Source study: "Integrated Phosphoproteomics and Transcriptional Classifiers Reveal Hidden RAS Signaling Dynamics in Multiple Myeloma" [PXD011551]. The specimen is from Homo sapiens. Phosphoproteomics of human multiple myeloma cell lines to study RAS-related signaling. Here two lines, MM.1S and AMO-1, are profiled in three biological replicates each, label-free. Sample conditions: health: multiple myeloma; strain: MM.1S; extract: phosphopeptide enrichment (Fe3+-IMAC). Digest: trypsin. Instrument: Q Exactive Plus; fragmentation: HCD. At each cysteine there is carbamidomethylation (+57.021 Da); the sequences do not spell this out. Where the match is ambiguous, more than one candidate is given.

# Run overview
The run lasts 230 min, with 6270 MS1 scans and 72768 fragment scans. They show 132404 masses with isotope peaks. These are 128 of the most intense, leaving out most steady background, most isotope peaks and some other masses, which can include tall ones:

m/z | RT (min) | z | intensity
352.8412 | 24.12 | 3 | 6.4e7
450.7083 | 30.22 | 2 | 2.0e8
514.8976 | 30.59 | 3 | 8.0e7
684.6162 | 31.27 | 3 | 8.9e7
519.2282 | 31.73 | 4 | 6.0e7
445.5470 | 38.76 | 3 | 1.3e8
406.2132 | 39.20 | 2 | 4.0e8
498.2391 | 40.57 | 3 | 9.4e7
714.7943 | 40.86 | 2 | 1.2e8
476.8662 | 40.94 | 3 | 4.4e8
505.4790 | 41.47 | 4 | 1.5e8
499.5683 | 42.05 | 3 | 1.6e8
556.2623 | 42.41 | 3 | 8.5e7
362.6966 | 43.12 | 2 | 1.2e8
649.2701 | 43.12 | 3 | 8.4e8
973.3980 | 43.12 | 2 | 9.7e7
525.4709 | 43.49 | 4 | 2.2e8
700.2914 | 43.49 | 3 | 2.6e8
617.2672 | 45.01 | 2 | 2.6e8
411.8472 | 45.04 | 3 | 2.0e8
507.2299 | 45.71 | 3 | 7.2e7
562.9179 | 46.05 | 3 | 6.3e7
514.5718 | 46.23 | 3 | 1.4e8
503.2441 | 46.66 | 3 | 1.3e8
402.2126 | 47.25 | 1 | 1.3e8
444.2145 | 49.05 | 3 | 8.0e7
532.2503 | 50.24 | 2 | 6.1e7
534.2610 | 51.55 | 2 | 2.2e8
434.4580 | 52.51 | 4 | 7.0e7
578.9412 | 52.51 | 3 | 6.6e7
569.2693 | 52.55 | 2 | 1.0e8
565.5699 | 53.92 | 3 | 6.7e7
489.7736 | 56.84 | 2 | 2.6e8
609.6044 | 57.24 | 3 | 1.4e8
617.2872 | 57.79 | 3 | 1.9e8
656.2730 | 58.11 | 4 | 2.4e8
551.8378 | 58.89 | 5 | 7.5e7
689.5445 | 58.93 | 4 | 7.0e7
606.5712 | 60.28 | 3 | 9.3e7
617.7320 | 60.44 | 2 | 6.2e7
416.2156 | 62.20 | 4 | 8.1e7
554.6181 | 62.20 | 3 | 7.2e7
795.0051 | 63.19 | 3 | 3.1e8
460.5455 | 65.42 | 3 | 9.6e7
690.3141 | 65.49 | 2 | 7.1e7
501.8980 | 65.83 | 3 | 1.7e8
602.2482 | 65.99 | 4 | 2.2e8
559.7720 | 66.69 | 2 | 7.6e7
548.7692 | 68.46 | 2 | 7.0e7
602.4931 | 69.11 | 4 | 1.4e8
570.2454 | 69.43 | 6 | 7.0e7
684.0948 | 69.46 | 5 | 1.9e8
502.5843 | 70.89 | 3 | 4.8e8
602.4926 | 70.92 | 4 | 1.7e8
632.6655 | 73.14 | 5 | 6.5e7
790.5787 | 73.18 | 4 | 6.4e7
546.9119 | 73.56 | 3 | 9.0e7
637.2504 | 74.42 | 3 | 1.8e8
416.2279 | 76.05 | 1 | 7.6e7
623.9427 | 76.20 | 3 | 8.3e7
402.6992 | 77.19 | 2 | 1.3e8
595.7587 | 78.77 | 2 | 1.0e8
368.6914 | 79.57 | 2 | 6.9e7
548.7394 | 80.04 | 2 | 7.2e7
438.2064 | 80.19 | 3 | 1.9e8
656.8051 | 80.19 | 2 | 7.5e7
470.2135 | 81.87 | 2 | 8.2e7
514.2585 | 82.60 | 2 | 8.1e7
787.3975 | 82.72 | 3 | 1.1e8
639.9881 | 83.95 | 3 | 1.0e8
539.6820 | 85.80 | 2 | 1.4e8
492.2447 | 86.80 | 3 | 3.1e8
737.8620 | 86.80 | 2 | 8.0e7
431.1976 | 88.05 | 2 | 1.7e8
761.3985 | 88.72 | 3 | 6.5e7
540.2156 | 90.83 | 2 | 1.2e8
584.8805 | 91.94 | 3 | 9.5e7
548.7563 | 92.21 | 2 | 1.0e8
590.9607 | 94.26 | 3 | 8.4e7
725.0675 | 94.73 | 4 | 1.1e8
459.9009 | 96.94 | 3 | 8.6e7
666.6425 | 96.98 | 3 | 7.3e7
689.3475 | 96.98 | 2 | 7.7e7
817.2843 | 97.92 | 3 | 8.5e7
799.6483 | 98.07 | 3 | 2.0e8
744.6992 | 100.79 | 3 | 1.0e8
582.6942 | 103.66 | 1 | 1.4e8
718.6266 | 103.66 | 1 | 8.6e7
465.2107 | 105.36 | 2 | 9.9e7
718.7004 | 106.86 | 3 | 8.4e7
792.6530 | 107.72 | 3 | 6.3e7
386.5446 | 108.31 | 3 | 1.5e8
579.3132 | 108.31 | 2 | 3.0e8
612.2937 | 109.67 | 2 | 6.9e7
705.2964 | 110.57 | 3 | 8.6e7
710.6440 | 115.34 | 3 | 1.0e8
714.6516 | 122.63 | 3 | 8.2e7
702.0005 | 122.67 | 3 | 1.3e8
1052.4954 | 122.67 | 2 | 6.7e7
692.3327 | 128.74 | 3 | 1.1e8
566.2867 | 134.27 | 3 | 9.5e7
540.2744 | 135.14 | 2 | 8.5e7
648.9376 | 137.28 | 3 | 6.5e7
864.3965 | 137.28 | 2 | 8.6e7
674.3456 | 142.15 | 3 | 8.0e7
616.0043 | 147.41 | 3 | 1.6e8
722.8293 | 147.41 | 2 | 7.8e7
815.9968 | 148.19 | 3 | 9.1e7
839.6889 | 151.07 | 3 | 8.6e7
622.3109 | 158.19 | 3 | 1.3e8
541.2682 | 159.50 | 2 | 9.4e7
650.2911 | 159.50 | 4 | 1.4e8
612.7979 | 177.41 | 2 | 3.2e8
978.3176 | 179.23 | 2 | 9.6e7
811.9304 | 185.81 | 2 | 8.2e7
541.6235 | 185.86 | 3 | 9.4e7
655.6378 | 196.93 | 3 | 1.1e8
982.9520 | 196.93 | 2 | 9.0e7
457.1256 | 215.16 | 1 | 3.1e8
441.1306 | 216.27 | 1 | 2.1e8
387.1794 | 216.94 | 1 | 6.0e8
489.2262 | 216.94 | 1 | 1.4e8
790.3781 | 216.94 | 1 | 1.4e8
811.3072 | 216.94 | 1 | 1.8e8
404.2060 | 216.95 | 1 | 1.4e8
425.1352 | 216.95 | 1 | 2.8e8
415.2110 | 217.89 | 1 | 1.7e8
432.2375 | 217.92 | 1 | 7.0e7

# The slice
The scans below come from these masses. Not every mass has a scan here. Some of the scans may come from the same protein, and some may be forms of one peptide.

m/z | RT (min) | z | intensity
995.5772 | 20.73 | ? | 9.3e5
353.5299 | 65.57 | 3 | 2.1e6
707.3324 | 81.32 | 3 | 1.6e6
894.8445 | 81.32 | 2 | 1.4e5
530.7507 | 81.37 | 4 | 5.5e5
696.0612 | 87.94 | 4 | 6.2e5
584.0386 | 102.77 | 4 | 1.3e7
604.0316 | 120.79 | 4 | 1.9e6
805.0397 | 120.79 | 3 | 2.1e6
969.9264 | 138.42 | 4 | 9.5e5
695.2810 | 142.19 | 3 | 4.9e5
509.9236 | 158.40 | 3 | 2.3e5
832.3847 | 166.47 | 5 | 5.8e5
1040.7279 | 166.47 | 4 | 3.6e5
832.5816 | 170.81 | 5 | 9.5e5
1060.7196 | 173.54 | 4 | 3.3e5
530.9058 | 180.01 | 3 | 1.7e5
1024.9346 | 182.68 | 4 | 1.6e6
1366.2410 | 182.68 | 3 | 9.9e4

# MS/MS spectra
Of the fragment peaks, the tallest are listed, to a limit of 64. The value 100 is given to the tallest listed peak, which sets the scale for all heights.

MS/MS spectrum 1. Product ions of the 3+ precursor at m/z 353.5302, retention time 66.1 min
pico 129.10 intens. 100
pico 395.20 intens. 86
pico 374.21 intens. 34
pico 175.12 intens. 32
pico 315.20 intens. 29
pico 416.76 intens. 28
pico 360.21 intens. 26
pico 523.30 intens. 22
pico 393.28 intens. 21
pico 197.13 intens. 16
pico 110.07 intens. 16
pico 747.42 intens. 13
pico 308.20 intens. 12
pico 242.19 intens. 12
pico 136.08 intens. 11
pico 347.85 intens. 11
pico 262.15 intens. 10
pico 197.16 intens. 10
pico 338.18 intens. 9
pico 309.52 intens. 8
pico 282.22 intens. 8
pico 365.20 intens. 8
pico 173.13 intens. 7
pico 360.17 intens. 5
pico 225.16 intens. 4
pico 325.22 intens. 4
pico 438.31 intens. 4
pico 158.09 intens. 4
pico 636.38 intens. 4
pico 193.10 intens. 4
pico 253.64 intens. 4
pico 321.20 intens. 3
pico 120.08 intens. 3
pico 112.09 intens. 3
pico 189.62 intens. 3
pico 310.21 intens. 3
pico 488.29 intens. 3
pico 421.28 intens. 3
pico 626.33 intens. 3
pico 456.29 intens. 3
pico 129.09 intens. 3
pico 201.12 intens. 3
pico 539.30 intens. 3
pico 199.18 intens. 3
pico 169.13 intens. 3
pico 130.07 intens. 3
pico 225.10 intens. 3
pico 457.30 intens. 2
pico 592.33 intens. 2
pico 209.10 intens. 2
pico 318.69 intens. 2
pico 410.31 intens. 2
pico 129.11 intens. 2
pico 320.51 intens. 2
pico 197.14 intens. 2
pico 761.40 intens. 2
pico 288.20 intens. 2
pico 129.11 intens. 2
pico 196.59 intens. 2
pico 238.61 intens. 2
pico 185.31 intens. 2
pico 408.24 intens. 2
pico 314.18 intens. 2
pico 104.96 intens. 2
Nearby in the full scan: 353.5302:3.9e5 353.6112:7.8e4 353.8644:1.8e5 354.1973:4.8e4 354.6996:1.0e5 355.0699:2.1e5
Sequence: KLT[Phospho]LKGYR, probability 99%
Source protein: Fermitin family homolog 3 (FERMT3, Q86UX7)
Interpreted peaks: y1 at 175.12 | y2 at 338.18 | y3 at 395.20 | y4 at 523.30 | y4^2 at 262.15 | y5 at 636.38 | y5^2 at 318.69 | b2 at 242.19 | y1-NH3 at 158.09 | y4-NH3^2 at 253.64 | y6-H3PO4^2 at 360.21 | y7-H3PO4^2 at 416.76 | b2-NH3 at 225.16 | b3-H3PO4 at 325.22 | b4-H3PO4 at 438.31 | precursor-NH3^3 at 347.85 | R-NH3 immonium at 112.09 | R immonium at 129.11 | Y immonium at 136.08

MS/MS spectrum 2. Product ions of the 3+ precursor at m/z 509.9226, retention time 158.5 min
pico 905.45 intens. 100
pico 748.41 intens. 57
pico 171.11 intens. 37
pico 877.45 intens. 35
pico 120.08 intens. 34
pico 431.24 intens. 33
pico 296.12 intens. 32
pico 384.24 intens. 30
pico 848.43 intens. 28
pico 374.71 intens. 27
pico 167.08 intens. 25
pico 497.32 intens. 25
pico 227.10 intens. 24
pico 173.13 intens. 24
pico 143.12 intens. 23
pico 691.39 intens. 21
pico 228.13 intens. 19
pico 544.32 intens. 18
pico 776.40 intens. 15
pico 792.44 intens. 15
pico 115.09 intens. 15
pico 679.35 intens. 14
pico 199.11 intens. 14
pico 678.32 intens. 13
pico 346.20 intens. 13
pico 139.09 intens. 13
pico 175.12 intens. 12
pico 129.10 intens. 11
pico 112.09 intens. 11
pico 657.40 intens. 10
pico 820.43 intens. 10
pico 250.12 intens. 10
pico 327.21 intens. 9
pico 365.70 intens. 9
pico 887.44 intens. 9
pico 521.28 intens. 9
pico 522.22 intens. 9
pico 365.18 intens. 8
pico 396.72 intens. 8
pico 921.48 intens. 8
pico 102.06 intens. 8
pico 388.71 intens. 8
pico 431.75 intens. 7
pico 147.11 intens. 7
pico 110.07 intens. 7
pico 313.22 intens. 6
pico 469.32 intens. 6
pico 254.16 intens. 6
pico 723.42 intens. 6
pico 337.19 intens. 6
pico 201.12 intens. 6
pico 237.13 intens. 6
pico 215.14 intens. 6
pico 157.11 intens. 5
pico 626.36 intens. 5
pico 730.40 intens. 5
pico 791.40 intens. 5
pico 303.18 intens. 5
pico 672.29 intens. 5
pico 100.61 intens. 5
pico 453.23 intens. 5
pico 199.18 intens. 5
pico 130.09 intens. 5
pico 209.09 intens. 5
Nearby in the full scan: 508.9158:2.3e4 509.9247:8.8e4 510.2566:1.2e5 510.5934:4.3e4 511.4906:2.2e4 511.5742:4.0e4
Sequence: TKST[Phospho]PFELIQQR, probability 60%; alternatively TKS[Phospho]TPFELIQQR, probability 25%; alternatively T[Phospho]KSTPFELIQQR, probability 5%
Same sequence; the site is what is uncertain.
Source protein: Tyrosine-protein phosphatase non-receptor type 22 (PTPN22, Q9Y2R2)
Interpreted peaks under the best match: y1 at 175.12 | y2 at 303.18 | y4 at 544.32 | y5 at 657.40 | y1-H2O at 157.11 | E immonium at 102.06 | R-NH3 immonium at 112.09 | F immonium at 120.08

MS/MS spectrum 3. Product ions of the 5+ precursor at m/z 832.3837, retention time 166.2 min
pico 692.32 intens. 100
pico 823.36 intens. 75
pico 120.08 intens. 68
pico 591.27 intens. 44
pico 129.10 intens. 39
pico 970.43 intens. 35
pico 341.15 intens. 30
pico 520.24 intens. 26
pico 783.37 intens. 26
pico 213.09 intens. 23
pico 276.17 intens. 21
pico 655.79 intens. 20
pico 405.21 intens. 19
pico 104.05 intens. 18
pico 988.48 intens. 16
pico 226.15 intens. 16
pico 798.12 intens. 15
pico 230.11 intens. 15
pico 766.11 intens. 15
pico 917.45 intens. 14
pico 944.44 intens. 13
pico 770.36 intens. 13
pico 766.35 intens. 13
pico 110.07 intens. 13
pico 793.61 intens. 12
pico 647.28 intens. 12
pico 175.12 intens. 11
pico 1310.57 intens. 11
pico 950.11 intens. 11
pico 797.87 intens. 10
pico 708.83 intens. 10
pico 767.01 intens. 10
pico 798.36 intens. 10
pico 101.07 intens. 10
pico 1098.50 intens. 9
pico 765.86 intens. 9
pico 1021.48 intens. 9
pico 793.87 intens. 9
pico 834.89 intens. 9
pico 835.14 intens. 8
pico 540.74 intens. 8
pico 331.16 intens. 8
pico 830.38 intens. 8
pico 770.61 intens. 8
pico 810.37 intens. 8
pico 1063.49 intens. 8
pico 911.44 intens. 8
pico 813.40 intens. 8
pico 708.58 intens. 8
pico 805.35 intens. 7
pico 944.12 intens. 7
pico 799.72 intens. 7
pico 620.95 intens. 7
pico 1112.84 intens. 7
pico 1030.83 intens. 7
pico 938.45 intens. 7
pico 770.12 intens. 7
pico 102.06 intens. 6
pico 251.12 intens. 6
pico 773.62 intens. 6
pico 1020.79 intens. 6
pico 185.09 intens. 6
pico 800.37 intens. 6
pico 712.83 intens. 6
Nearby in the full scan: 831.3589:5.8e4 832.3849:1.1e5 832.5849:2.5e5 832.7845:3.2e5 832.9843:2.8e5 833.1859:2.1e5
Sequence: KPS[Phospho]GLNGEASKSQEMVHLVNKESSETPDQFMTADETR, probability 40%; alternatively KPSGLNGEAS[Phospho]KSQEMVHLVNKESSETPDQFMTADETR, probability 25%; alternatively KPSGLNGEASKS[Phospho]QEMVHLVNKESSETPDQFMTADETR, probability 15%
Same sequence; the site is what is uncertain.
Source protein: CD44 antigen (CD44, P16070), if the peptide is right
Interpreted peaks under the best match: y1 at 175.12 | y2 at 276.17 | y3 at 405.21 | y4 at 520.24 | y5 at 591.27 | y6 at 692.32 | y7 at 823.36 | y8 at 970.43 | y9 at 1098.50 | y11 at 1310.57 | y11^2 at 655.79 | b2 at 226.15 | b17^3 at 620.95 | b26^3 at 950.11 | b28^3 at 1020.79 | b29^3 at 1063.49 | y7-H2O at 805.35 | y9-H2O^2 at 540.74 | y11-NH3^2 at 647.28 | b16-H3PO4^2 at 813.40 | internal PD-CO at 185.09 | internal PD at 213.09 | internal PDQ at 341.15 | Q immonium at 101.07 | E immonium at 102.06 | M immonium at 104.05 | H immonium at 110.07 | F immonium at 120.08

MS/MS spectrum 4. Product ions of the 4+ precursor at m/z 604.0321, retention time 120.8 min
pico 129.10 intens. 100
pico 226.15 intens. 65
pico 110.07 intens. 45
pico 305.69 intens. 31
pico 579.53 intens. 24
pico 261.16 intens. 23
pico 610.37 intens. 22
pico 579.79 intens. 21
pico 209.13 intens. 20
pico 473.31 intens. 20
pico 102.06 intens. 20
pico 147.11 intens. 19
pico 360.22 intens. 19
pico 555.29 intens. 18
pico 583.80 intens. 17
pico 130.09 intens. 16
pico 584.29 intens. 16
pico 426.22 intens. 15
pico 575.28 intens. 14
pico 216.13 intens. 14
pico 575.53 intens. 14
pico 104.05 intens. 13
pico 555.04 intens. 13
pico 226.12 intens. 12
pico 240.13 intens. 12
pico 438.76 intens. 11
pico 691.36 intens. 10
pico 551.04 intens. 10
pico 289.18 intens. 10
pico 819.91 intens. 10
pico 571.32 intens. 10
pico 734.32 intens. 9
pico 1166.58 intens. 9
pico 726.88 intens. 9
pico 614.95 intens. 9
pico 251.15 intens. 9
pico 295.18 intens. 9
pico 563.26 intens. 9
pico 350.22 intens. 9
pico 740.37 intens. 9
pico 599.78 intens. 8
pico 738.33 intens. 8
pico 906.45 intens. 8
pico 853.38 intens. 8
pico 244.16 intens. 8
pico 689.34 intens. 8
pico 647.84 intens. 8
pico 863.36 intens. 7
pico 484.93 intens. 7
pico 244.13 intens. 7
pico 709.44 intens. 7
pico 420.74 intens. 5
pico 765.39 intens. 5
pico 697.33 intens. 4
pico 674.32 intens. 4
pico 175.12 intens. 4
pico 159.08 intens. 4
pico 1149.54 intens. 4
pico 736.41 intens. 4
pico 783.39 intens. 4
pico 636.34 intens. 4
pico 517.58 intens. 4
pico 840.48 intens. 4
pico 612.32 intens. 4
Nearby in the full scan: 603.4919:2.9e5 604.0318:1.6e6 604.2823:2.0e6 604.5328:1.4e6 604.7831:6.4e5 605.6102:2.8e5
Sequence: KPS[Phospho]GLNGEASKS[Phospho]QEMVHLVNK, probability 98%
Source protein: CD44 antigen (CD44, P16070)
Interpreted peaks: y1 at 147.11 | y2 at 261.16 | y3 at 360.22 | y4 at 473.31 | y5 at 610.37 | y5^2 at 305.69 | y6 at 709.44 | y7 at 840.48 | y7^2 at 420.74 | y13^3 at 517.58 | y18^3 at 674.32 | b2 at 226.15 | b5 at 563.26 | b7 at 734.32 | b8 at 863.36 | b11 at 1149.54 | y1-H2O at 129.10 | y1-NH3 at 130.09 | y2-NH3 at 244.13 | y10-H3PO4 at 1166.58 | y10-H3PO4^2 at 583.80 | y11-H3PO4^2 at 647.84 | y13-H3PO4^2 at 726.88 | y15-H3PO4^2 at 819.91 | b2-NH3 at 209.13 | b3-H3PO4 at 295.18 | b7-H3PO4 at 636.34 | b8-H3PO4 at 765.39 | b14-H3PO4^2 at 738.33 | b16-H3PO4^2 at 853.38 | precursor-H3PO4^4 at 579.53 | precursor-NH3^4 at 599.78 | internal AS at 159.08 | internal SK at 216.13 | internal HL at 251.15 | internal VHL at 350.22 | E immonium at 102.06 | M immonium at 104.05 | H immonium at 110.07 | precursor-H3PO4^4 M+1 at 579.79

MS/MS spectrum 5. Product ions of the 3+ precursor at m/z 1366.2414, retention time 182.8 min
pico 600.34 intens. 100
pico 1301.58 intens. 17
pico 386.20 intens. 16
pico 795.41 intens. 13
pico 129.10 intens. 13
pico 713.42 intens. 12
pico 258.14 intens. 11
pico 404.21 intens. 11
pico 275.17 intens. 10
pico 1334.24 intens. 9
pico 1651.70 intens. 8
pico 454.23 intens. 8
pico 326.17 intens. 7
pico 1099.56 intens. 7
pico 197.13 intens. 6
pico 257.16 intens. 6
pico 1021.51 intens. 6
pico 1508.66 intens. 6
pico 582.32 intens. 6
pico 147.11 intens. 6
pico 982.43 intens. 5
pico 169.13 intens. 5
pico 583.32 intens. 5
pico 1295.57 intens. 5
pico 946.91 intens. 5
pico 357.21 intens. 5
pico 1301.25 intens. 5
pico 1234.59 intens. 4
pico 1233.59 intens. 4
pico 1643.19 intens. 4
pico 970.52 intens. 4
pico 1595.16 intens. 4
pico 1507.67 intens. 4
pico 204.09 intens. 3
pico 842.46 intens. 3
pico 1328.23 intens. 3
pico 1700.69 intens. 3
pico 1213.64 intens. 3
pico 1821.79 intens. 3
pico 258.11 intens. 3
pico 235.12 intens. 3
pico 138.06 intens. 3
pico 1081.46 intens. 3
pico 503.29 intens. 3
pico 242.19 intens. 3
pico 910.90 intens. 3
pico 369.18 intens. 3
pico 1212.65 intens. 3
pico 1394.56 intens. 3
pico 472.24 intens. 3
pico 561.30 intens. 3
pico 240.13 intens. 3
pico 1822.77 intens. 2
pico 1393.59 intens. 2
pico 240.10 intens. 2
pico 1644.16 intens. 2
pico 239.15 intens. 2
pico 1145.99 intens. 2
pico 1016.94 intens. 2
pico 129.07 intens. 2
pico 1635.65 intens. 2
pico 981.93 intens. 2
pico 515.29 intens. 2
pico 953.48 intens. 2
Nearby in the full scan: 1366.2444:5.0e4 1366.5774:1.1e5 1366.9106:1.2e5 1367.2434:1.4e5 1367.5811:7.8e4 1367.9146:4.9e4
Sequence: LKN[Deamidated]GFPHPEPDCNPS[Phospho]EAASEESNS[Phospho]EIEQEIPVEQK, probability 90%
Source protein: Nucleolar RNA helicase 2 (DDX21, Q9NR30)
Interpreted peaks: y1 at 147.11 | y2 at 275.17 | y3 at 404.21 | y4 at 503.29 | y5 at 600.34 | y6 at 713.42 | y7 at 842.46 | y8 at 970.52 | y9 at 1099.56 | y10 at 1212.65 | b2 at 242.19 | b3 at 357.21 | b5 at 561.30 | b7 at 795.41 | b9 at 1021.51 | b11 at 1233.59 | b13 at 1507.67 | y1-H2O at 129.10 | y2-H2O at 257.16 | y2-NH3 at 258.14 | y3-H2O at 386.20 | y5-H2O at 582.32 | y5-NH3 at 583.32 | y8-NH3 at 953.48 | y15-NH3 at 1821.79 | y15-H2O^2 at 910.90 | internal PV-CO at 169.13 | internal PV at 197.13 | internal PH at 235.12 | internal EQ-H2O at 240.10 | internal EQ at 258.11 | internal PVE at 326.17 | internal PVEQ at 454.23 | y10 M+1 at 1213.64 | b11 M+1 at 1234.59 | b13 M+1 at 1508.66

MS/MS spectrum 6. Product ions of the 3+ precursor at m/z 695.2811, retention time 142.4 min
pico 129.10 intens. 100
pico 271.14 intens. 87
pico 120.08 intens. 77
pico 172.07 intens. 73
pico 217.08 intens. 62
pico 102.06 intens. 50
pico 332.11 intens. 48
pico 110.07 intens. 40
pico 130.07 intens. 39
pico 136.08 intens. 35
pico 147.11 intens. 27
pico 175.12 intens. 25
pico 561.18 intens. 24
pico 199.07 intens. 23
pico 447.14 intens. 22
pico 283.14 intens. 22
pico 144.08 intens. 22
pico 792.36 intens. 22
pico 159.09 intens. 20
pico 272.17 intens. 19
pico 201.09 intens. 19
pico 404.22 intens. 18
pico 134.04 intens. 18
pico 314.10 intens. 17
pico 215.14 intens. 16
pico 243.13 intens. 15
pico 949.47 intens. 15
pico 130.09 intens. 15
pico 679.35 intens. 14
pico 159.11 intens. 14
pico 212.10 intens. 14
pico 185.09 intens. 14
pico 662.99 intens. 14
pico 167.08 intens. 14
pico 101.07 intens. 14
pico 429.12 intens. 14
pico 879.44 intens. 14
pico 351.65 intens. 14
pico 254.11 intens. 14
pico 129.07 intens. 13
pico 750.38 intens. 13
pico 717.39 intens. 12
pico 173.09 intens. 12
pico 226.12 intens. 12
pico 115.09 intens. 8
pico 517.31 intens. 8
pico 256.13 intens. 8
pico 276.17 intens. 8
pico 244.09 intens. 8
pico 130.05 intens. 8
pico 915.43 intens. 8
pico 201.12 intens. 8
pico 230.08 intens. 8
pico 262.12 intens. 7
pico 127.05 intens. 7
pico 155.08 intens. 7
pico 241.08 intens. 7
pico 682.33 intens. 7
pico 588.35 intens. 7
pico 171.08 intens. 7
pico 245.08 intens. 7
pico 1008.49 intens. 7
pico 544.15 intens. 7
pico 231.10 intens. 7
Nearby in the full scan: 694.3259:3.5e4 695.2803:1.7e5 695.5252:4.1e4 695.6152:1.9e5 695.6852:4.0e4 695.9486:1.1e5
Sequence: NGVIQHTGAAAEEFNDDT[Phospho]D, probability 98%
Source protein: E3 ubiquitin-protein ligase RNF139 (RNF139, Q8WU17)
Interpreted peaks: y1 at 134.04 | b2 at 172.07 | b3 at 271.14 | b7 at 750.38 | b10 at 949.47 | y2-H3PO4 at 217.08 | y3-H3PO4 at 332.11 | y4-H3PO4 at 447.14 | y5-H3PO4 at 561.18 | b3-NH3 at 254.11 | a2 at 144.08 | Q immonium at 101.07 | E immonium at 102.06 | H immonium at 110.07 | F immonium at 120.08

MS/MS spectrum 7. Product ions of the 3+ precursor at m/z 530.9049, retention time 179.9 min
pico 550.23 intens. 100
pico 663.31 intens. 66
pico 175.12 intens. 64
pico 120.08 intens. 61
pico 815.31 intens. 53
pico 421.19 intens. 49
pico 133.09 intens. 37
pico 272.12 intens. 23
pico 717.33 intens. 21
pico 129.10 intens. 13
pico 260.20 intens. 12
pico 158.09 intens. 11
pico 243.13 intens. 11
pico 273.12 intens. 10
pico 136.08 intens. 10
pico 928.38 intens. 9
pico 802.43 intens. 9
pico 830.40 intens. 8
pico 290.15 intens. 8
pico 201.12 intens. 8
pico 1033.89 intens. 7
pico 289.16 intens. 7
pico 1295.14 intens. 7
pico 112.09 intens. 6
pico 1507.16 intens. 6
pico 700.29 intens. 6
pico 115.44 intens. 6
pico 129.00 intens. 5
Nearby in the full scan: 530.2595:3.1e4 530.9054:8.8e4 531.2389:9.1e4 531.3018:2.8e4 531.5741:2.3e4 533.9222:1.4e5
Sequence: ARS[Phospho]GTFDLLEMDR, probability 80%; alternatively ARSGT[Phospho]FDLLEMDR, probability 15%
Same sequence; the site is what is uncertain.
Source protein: 4'-phosphopantetheine phosphatase (PANK4, Q9NVE7)
Interpreted peaks under the best match: y1 at 175.12 | y2 at 290.15 | y3 at 421.19 | y4 at 550.23 | y5 at 663.31 | b6 at 700.29 | b7 at 815.31 | b8 at 928.38 | y1-NH3 at 158.09 | y2-NH3 at 273.12 | b7-H3PO4 at 717.33 | internal LE at 243.13 | R-NH3 immonium at 112.09 | F immonium at 120.08

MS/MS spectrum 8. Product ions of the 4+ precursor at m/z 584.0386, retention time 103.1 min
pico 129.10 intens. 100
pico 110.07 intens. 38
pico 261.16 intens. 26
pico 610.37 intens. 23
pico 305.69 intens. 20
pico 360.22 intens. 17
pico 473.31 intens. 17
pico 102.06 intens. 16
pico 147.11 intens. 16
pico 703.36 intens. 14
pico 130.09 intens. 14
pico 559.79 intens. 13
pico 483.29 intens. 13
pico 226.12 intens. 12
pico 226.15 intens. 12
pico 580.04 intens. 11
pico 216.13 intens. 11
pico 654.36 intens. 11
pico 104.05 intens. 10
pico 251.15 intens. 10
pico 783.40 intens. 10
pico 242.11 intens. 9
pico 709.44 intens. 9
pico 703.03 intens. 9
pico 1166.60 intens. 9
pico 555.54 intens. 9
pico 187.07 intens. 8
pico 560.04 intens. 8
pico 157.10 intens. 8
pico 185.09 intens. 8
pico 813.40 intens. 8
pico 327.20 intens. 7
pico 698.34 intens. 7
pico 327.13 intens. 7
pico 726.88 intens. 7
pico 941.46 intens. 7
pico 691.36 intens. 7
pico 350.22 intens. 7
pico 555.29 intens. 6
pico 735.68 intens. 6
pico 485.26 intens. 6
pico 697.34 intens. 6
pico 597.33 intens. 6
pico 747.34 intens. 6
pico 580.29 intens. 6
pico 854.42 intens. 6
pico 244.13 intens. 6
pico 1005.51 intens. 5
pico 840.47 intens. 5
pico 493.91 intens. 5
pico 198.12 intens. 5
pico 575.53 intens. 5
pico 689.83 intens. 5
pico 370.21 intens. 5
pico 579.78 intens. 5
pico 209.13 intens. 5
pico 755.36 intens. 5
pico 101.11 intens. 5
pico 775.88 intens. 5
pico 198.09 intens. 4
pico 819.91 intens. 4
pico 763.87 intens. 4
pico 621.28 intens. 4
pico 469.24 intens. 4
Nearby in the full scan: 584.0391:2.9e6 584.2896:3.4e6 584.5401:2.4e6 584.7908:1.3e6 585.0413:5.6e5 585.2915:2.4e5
Compared with scan 4, this peptide measures about 79.97 Da lighter. Recurring here: that scan's y1, y2, y3, y4, y5, y5^2, y6 and y7. Moved by the same mass: scan 4's b5 to 483.29, b7 to 654.36, b8 to 783.40.
Sequence: KPSGLNGEASKS[Phospho]QEMVHLVNK, probability 85%; alternatively KPSGLNGEAS[Phospho]KSQEMVHLVNK, probability 10%
Same sequence; the site is what is uncertain.
Source protein: CD44 antigen (CD44, P16070)
Interpreted peaks under the best match: y1 at 147.11 | y2 at 261.16 | y3 at 360.22 | y4 at 473.31 | y5 at 610.37 | y5^2 at 305.69 | y6 at 709.44 | y7 at 840.47 | y8^2 at 485.26 | y12^3 at 493.91 | y13^2 at 775.88 | y20^3 at 735.68 | b2 at 226.15 | b3^2 at 157.10 | b4 at 370.21 | b5 at 483.29 | b6 at 597.33 | b7 at 654.36 | b8 at 783.40 | b9 at 854.42 | b10 at 941.46 | b14^2 at 747.34 | y1-H2O at 129.10 | y1-NH3 at 130.09 | y2-NH3 at 244.13 | y10-H3PO4 at 1166.60 | y12-H3PO4^2 at 691.36 | y13-H3PO4^2 at 726.88 | y15-H3PO4^2 at 819.91 | y19-H3PO4^2 at 1005.51 | b2-NH3 at 209.13 | b14-H3PO4^2 at 698.34 | b15-H3PO4^2 at 763.87 | b16-H3PO4^2 at 813.40 | a1 at 101.11 | precursor-NH3^4 at 579.78 | internal PS at 185.09 | internal GE at 187.07 | internal SK-H2O at 198.12 | internal SK at 216.13 | internal PSG at 242.11 | internal HL at 251.15 | internal LVN at 327.20 | internal VHL at 350.22 | internal PSGLN at 469.24 | E immonium at 102.06 | M immonium at 104.05 | H immonium at 110.07

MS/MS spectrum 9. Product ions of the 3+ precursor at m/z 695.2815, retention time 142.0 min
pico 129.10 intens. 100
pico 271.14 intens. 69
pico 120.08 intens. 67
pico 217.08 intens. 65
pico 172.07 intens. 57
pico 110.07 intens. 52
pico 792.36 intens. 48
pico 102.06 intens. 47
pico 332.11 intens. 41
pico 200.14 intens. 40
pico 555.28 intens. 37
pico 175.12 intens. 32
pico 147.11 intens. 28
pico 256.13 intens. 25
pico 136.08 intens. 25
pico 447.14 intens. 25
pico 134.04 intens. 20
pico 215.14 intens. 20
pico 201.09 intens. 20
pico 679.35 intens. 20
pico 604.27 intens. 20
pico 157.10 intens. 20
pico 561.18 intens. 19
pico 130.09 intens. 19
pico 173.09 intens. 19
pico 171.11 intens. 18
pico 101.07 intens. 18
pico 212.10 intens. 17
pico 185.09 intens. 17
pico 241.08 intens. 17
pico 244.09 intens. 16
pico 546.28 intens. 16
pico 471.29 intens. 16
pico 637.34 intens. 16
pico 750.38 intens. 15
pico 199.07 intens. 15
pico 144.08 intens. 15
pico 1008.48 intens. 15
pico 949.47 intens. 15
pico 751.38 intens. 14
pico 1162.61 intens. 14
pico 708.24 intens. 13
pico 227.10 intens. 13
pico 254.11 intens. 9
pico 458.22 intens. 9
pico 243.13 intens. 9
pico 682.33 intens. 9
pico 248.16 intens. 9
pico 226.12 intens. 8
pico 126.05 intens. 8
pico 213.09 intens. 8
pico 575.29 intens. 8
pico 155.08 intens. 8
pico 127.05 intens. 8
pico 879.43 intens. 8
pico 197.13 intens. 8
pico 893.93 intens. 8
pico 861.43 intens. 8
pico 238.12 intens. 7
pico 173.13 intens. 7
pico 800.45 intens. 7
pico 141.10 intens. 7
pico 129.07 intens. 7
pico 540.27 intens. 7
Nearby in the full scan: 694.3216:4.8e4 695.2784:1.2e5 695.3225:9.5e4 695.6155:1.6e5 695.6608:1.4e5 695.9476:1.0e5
The same precursor as scan 6 and at about the same time. Shared peaks include that scan's b2, b3, b7 and y1.
Sequence: NGVIQHTGAAAEEFNDDT[Phospho]D, probability 99%
Source protein: E3 ubiquitin-protein ligase RNF139 (RNF139, Q8WU17)
Interpreted peaks: y1 at 134.04 | b2 at 172.07 | b3 at 271.14 | b7 at 750.38 | b12^2 at 575.29 | y2-H3PO4 at 217.08 | y3-H3PO4 at 332.11 | y4-H3PO4 at 447.14 | y5-H3PO4 at 561.18 | y6-H3PO4 at 708.24 | b3-NH3 at 254.11 | b9-NH3 at 861.43 | a2 at 144.08 | Q immonium at 101.07 | E immonium at 102.06 | H immonium at 110.07 | F immonium at 120.08

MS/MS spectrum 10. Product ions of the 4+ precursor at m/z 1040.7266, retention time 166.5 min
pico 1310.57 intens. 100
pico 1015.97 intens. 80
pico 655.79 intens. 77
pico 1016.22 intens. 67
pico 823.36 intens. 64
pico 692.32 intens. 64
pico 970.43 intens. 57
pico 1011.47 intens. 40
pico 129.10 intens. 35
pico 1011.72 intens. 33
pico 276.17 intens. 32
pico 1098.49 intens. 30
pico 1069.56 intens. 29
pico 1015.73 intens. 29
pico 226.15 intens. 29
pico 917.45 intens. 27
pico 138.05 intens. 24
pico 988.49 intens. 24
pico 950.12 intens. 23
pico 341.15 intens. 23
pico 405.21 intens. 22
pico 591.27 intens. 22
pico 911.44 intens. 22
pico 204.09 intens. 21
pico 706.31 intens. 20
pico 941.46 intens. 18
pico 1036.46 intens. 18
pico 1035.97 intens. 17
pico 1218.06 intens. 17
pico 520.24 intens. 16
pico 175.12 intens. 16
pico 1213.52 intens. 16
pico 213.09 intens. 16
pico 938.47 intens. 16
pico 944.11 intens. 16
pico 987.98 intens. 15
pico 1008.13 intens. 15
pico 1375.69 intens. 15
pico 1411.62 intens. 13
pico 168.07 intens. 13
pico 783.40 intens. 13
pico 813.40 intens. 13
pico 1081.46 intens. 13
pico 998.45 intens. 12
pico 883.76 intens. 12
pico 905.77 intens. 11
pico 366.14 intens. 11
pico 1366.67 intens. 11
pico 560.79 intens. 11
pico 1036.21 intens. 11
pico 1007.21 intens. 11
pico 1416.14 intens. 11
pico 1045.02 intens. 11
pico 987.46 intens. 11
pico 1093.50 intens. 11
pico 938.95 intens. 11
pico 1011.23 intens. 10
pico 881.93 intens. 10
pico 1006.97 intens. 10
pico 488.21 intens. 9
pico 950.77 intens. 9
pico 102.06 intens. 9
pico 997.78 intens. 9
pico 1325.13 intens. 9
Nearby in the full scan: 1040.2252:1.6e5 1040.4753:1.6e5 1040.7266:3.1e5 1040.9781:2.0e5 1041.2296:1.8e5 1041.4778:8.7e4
Sequence: KPSGLNGEASKS[Phospho]QEMVHLVNKESSETPDQFMTADETR via the M+2 peak, probability 90%; alternatively KPSGLNGEAS[Phospho]KSQEMVHLVNKESSETPDQFMTADETR via the M+2 peak, probability 5%
Same sequence; the site is what is uncertain.
Source protein: CD44 antigen (CD44, P16070)
Interpreted peaks under the best match: y1 at 175.12 | y2 at 276.17 | y3 at 405.21 | y4 at 520.24 | y5 at 591.27 | y6 at 692.32 | y7 at 823.36 | y8 at 970.43 | y9 at 1098.49 | y10 at 1213.52 | y11 at 1310.57 | y11^2 at 655.79 | y12 at 1411.62 | y12^2 at 706.31 | y21^2 at 1218.06 | b2 at 226.15 | b8 at 783.40 | b10 at 941.46 | b11 at 1069.56 | b18^2 at 987.46 | y9-NH3 at 1081.46 | b16-H3PO4^2 at 813.40 | b17-H3PO4^2 at 881.93 | b18-H3PO4^2 at 938.47 | b20-H3PO4^2 at 1045.02 | b26-H3PO4^2 at 1375.69 | b26-NH3^2 at 1416.14 | precursor-H3PO4^4 at 1015.73 | precursor-NH3^4 at 1035.97 | internal PD at 213.09 | internal PDQ at 341.15 | internal QEMV at 488.21 | E immonium at 102.06 | precursor-H3PO4^4 M+1 at 1015.97 | precursor-H3PO4^4 M+2 at 1016.22 | precursor-NH3^4 M+1 at 1036.21 | precursor-NH3^4 M+2 at 1036.46

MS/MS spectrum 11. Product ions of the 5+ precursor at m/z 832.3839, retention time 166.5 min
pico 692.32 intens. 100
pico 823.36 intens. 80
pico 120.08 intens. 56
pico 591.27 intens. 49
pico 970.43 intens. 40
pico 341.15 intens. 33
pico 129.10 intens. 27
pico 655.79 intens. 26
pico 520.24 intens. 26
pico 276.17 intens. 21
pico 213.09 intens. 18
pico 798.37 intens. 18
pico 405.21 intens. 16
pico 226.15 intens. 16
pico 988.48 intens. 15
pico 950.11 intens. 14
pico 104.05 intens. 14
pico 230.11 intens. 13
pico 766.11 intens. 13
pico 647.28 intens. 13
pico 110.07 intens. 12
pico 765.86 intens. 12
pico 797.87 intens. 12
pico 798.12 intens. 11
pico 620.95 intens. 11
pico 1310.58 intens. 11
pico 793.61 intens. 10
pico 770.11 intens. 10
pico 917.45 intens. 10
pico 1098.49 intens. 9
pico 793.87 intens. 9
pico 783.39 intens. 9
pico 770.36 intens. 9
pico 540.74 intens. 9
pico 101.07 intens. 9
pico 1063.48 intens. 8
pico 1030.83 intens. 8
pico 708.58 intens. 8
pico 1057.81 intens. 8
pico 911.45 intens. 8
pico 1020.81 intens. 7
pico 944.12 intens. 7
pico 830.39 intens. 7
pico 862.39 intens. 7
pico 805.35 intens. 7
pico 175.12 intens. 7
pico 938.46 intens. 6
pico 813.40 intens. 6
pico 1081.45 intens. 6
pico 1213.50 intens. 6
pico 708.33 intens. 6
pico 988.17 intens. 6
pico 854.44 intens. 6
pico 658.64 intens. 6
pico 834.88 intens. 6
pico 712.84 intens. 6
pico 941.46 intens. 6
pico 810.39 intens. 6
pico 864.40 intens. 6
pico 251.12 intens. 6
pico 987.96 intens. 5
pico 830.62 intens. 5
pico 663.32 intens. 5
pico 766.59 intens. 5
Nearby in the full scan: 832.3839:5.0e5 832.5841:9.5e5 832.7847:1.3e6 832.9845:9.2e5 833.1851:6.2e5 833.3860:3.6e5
Sequence: KPSGLNGEASKS[Phospho]QEMVHLVNKESSETPDQFMTADETR, probability 75%; alternatively KPSGLNGEAS[Phospho]KSQEMVHLVNKESSETPDQFMTADETR, probability 15%
Same sequence; the site is what is uncertain.
Source protein: CD44 antigen (CD44, P16070)
Interpreted peaks under the best match: y1 at 175.12 | y2 at 276.17 | y3 at 405.21 | y4 at 520.24 | y5 at 591.27 | y6 at 692.32 | y7 at 823.36 | y8 at 970.43 | y9 at 1098.49 | y10 at 1213.50 | y11 at 1310.58 | y11^2 at 655.79 | b2 at 226.15 | b9 at 854.44 | b16^2 at 862.39 | b17^3 at 620.95 | b18^3 at 658.64 | b26^3 at 950.11 | b28^3 at 1020.81 | b29^3 at 1063.48 | y7-H2O at 805.35 | y9-NH3 at 1081.45 | y9-H2O^2 at 540.74 | y11-NH3^2 at 647.28 | b16-H3PO4^2 at 813.40 | internal PD at 213.09 | internal PDQ at 341.15 | Q immonium at 101.07 | M immonium at 104.05 | H immonium at 110.07 | F immonium at 120.08

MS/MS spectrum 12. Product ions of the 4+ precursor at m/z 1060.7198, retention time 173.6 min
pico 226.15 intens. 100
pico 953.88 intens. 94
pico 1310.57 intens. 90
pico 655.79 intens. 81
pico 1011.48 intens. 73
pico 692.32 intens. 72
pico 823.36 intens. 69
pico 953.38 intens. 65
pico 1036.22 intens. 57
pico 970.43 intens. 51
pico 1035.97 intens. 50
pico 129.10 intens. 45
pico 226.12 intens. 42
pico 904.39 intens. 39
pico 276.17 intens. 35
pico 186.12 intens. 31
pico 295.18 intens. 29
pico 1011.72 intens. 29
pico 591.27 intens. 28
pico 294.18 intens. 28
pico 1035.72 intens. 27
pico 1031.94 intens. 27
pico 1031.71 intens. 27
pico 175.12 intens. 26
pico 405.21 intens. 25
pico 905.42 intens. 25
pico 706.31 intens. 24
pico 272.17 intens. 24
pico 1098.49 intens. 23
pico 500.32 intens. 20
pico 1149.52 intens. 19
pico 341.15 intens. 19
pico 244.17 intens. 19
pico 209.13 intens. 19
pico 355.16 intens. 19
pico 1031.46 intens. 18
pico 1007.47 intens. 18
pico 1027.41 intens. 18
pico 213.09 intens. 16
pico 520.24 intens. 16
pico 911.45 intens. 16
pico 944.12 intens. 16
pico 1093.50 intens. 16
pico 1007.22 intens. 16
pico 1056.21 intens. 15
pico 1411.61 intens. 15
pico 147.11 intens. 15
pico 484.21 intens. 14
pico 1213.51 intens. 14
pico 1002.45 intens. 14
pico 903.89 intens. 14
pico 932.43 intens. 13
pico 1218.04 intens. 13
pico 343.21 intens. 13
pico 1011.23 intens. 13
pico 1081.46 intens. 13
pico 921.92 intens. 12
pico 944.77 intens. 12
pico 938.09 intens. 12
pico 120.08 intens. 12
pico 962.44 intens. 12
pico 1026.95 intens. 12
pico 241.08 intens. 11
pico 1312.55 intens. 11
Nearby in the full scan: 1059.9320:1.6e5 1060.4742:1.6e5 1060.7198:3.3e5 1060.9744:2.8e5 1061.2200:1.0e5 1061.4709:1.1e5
Sequence: KPS[Phospho]GLNGEAS[Phospho]KSQEMVHLVNKESSETPDQFMTADETR via the M+2 peak, probability 55%; alternatively KPS[Phospho]GLNGEASKS[Phospho]QEMVHLVNKESSETPDQFMTADETR via the M+2 peak, probability 15%; alternatively KPSGLNGEAS[Phospho]KS[Phospho]QEMVHLVNKESSETPDQFMTADETR via the M+2 peak, probability 10%
Same sequence; the site is what is uncertain.
Source protein: CD44 antigen (CD44, P16070), if the peptide is right
Interpreted peaks under the best match: y1 at 175.12 | y2 at 276.17 | y3 at 405.21 | y4 at 520.24 | y5 at 591.27 | y6 at 692.32 | y7 at 823.36 | y8 at 970.43 | y9 at 1098.49 | y10 at 1213.51 | y11 at 1310.57 | y11^2 at 655.79 | y12 at 1411.61 | y12^2 at 706.31 | y20^2 at 1149.52 | b2 at 226.15 | y9-NH3 at 1081.46 | b2-NH3 at 209.13 | b3-H3PO4 at 295.18 | b17-H3PO4^2 at 921.92 | precursor-H3PO4^4 at 1035.72 | internal PD at 213.09 | internal PDQ at 341.15 | F immonium at 120.08 | precursor-H3PO4^4 M+1 at 1035.97 | precursor-H3PO4^4 M+2 at 1036.22

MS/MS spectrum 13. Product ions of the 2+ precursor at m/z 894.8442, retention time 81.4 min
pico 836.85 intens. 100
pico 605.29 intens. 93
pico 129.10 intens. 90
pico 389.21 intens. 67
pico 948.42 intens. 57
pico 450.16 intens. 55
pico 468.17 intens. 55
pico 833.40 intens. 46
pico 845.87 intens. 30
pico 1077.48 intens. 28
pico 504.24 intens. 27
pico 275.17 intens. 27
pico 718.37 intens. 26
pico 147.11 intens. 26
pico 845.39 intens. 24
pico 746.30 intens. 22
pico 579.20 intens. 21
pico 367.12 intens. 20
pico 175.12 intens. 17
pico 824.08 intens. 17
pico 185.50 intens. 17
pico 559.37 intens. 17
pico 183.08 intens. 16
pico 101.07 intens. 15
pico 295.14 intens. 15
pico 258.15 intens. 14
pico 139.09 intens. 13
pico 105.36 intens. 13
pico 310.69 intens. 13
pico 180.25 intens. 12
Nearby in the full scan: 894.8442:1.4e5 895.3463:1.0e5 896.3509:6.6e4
Sequence: QASDT[Phospho]EEDDITDNQK, probability 50%; alternatively QAS[Phospho]DTEEDDITDNQK, probability 45%
Same sequence; the site is what is uncertain.
Source protein: Ubinuclein-2 (UBN2, Q6ZU65)
Interpreted peaks under the best match: y1 at 147.11 | y2 at 275.17 | y3 at 389.21 | y4 at 504.24 | y5 at 605.29 | y6 at 718.37 | y7 at 833.40 | y8 at 948.42 | y9 at 1077.48 | y1-H2O at 129.10 | y2-NH3 at 258.15 | y13-H3PO4^2 at 746.30 | b2-NH3 at 183.08 | a1 at 101.07 | precursor-H3PO4^2 at 845.87

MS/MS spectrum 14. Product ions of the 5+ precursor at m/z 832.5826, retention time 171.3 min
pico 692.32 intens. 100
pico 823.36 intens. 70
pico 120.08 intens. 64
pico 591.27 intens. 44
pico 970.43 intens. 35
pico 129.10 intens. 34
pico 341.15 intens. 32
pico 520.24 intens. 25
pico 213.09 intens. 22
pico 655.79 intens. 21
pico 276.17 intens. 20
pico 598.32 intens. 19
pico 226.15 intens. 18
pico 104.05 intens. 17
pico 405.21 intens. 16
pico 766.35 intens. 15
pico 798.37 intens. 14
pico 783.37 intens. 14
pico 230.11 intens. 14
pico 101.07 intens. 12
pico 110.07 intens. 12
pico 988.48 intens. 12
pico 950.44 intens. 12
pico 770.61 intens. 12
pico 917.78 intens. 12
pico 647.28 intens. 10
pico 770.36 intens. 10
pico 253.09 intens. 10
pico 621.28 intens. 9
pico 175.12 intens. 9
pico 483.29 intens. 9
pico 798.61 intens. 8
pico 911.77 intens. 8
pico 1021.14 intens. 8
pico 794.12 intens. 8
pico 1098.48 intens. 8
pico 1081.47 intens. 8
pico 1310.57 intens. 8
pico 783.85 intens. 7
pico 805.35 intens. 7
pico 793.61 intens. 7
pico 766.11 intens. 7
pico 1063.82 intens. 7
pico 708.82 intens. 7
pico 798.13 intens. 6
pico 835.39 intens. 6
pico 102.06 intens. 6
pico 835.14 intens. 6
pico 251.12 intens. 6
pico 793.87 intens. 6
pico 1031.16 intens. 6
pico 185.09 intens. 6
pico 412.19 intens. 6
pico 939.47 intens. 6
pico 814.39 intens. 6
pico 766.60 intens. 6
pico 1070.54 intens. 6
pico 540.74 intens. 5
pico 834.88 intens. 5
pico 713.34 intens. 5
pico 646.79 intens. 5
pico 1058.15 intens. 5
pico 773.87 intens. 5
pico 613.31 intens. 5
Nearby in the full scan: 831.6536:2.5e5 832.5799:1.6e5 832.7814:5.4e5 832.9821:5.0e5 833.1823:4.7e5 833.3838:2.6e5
Sequence: KPSGLN[Deamidated]GEAS[Phospho]KSQEMVHLVNKESSETPDQFMTADETR, probability 70%; alternatively KPSGLNGEAS[Phospho]KSQEMVHLVNKESSETPDQFMTADETR via the M+1 peak, probability 5%
Deamidation and a 13C precursor both add about 1 Da.
Source protein: CD44 antigen (CD44, P16070), if the peptide is right
Interpreted peaks under the best match: y1 at 175.12 | y2 at 276.17 | y3 at 405.21 | y4 at 520.24 | y5 at 591.27 | y6 at 692.32 | y7 at 823.36 | y7^2 at 412.19 | y8 at 970.43 | y9 at 1098.48 | y11 at 1310.57 | y11^2 at 655.79 | b2 at 226.15 | b5 at 483.29 | b6 at 598.32 | b17^3 at 621.28 | b26^3 at 950.44 | b28^3 at 1021.14 | b29^3 at 1063.82 | y7-H2O at 805.35 | y9-NH3 at 1081.47 | y9-H2O^2 at 540.74 | y11-H2O^2 at 646.79 | y11-NH3^2 at 647.28 | internal PS at 185.09 | internal PD at 213.09 | internal PDQ at 341.15 | Q immonium at 101.07 | E immonium at 102.06 | M immonium at 104.05 | H immonium at 110.07 | F immonium at 120.08

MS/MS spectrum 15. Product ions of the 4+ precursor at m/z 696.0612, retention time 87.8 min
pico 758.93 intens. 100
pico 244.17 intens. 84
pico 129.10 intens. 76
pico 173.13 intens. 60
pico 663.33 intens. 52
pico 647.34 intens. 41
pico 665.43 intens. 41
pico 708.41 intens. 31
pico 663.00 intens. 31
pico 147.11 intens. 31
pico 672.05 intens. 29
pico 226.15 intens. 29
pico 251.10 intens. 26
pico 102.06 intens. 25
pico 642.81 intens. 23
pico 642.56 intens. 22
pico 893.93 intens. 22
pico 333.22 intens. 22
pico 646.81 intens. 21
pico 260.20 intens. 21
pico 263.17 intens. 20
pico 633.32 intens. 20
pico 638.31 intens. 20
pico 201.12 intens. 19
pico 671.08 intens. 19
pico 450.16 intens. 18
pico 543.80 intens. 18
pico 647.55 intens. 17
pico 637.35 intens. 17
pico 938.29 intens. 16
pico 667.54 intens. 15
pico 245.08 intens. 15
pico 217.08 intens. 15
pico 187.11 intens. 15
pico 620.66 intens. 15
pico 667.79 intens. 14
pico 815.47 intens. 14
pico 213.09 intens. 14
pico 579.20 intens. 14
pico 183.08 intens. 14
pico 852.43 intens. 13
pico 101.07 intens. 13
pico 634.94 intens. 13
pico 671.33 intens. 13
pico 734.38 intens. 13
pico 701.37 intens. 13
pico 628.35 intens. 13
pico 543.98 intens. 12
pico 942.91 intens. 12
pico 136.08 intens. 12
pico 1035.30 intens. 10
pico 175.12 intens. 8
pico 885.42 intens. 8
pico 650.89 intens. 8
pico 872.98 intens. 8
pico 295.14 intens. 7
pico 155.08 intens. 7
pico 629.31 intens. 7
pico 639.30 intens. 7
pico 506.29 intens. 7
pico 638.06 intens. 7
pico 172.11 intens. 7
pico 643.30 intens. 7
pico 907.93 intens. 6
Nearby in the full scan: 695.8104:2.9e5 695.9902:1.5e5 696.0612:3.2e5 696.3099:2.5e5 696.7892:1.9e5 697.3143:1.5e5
Sequence: QAS[Phospho]DT[Phospho]EEDDITDNQKHKPPKVPK via the M+1 peak, probability 90%
Source protein: Ubinuclein-2 (UBN2, Q6ZU65)
Interpreted peaks: y1 at 147.11 | y2 at 244.17 | y6 at 665.43 | y6^2 at 333.22 | y11^2 at 650.89 | y12^2 at 708.41 | y13^2 at 758.93 | y13^3 at 506.29 | y14^2 at 815.47 | y14^3 at 543.98 | y15^2 at 872.98 | y16^3 at 620.66 | y1-H2O at 129.10 | y2-H2O at 226.15 | b2-NH3 at 183.08 | b8-H3PO4 at 938.29 | a1 at 101.07 | a2 at 172.11 | E immonium at 102.06

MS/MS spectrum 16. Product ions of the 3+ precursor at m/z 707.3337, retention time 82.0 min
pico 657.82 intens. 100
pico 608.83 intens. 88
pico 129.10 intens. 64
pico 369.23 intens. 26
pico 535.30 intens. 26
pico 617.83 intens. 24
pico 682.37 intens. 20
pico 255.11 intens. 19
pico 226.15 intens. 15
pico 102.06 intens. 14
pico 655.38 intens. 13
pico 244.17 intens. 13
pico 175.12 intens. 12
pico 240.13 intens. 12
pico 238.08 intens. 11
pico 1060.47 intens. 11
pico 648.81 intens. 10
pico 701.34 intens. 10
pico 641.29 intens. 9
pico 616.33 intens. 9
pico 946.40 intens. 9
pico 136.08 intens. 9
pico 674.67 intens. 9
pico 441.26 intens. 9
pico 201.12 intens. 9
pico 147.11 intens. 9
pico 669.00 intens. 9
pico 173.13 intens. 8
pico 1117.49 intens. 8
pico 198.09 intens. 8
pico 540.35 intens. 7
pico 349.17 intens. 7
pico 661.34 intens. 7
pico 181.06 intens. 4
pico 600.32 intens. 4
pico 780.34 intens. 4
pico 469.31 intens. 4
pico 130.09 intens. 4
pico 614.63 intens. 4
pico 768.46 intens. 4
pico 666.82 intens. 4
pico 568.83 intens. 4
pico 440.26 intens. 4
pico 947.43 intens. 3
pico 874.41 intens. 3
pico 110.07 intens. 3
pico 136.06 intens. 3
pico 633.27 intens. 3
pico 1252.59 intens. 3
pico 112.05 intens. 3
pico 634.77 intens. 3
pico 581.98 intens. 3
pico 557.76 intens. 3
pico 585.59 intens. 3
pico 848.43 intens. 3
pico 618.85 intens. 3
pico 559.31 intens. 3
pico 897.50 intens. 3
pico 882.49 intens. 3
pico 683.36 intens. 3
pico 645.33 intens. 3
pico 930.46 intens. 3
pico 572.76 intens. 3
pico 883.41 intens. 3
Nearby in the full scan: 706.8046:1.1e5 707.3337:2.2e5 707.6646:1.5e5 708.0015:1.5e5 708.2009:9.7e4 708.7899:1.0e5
Sequence: VTKNEEPS[Phospho]EEEIDAPKPK, probability 90%
Source protein: Nucleolar RNA helicase 2 (DDX21, Q9NR30)
Interpreted peaks: y1 at 147.11 | y2 at 244.17 | y4 at 469.31 | y5 at 540.35 | y6 at 655.38 | y7 at 768.46 | y8 at 897.50 | b2 at 201.12 | y1-H2O at 129.10 | y1-NH3 at 130.09 | y2-H2O at 226.15 | y12-H3PO4^2 at 661.34 | a2 at 173.13 | precursor-H3PO4^3 at 674.67 | E immonium at 102.06

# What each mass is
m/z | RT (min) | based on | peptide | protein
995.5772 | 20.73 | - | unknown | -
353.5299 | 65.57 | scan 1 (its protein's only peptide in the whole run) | KLT[Phospho]LKGYR | FERMT3 (rests on one peptide)
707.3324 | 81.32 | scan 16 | VTKNEEPS[Phospho]EEEIDAPKPK | DDX21
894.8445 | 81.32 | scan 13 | QASDT[Phospho]EEDDITDNQK (site uncertain) | UBN2
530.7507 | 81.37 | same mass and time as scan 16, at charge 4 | VTKNEEPS[Phospho]EEEIDAPKPK | DDX21
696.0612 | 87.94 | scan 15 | QAS[Phospho]DT[Phospho]EEDDITDNQKHKPPKVPK via the M+1 peak | UBN2
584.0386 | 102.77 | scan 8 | KPSGLNGEASKS[Phospho]QEMVHLVNK (site uncertain) | CD44
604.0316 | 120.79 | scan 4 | KPS[Phospho]GLNGEASKS[Phospho]QEMVHLVNK | CD44
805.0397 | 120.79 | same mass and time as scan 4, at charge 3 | KPS[Phospho]GLNGEASKS[Phospho]QEMVHLVNK | CD44
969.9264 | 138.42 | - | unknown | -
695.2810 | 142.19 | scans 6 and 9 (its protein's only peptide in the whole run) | NGVIQHTGAAAEEFNDDT[Phospho]D | RNF139 (rests on one peptide)
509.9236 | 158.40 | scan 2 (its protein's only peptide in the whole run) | TKST[Phospho]PFELIQQR (site uncertain) | PTPN22 (rests on one peptide)
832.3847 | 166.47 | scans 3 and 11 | KPSGLNGEASKS[Phospho]QEMVHLVNKESSETPDQFMTADETR (site uncertain) | CD44
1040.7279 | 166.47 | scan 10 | KPSGLNGEASKS[Phospho]QEMVHLVNKESSETPDQFMTADETR via the M+2 peak (site uncertain) | CD44
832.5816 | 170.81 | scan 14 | KPSGLN[Deamidated]GEAS[Phospho]KSQEMVHLVNKESSETPDQFMTADETR (uncertain) | CD44, if the peptide is right
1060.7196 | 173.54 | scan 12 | KPS[Phospho]GLNGEAS[Phospho]KSQEMVHLVNKESSETPDQFMTADETR via the M+2 peak (uncertain) | CD44, if the peptide is right
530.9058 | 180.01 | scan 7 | ARS[Phospho]GTFDLLEMDR (site uncertain) | PANK4
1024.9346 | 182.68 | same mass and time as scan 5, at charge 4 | LKN[Deamidated]GFPHPEPDCNPS[Phospho]EAASEESNS[Phospho]EIEQEIPVEQK | DDX21
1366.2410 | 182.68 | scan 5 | LKN[Deamidated]GFPHPEPDCNPS[Phospho]EAASEESNS[Phospho]EIEQEIPVEQK | DDX21

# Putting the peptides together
- Scans 4, 8, 10 and 11: 2 peptides of CD44 antigen (CD44, P16070). These scans cover residues 695-731 of its 742 residues. Scans 3, 12 and 14 may belong here too.
- Scans 5 and 16: 2 peptides of Nucleolar RNA helicase 2 (DDX21, Q9NR30). These scans cover residues 114-131 and 150-184 of its 783 residues.
- Scans 13 and 15: 2 peptides of Ubinuclein-2 (UBN2, Q6ZU65). These scans cover residues 248-270 of its 1347 residues.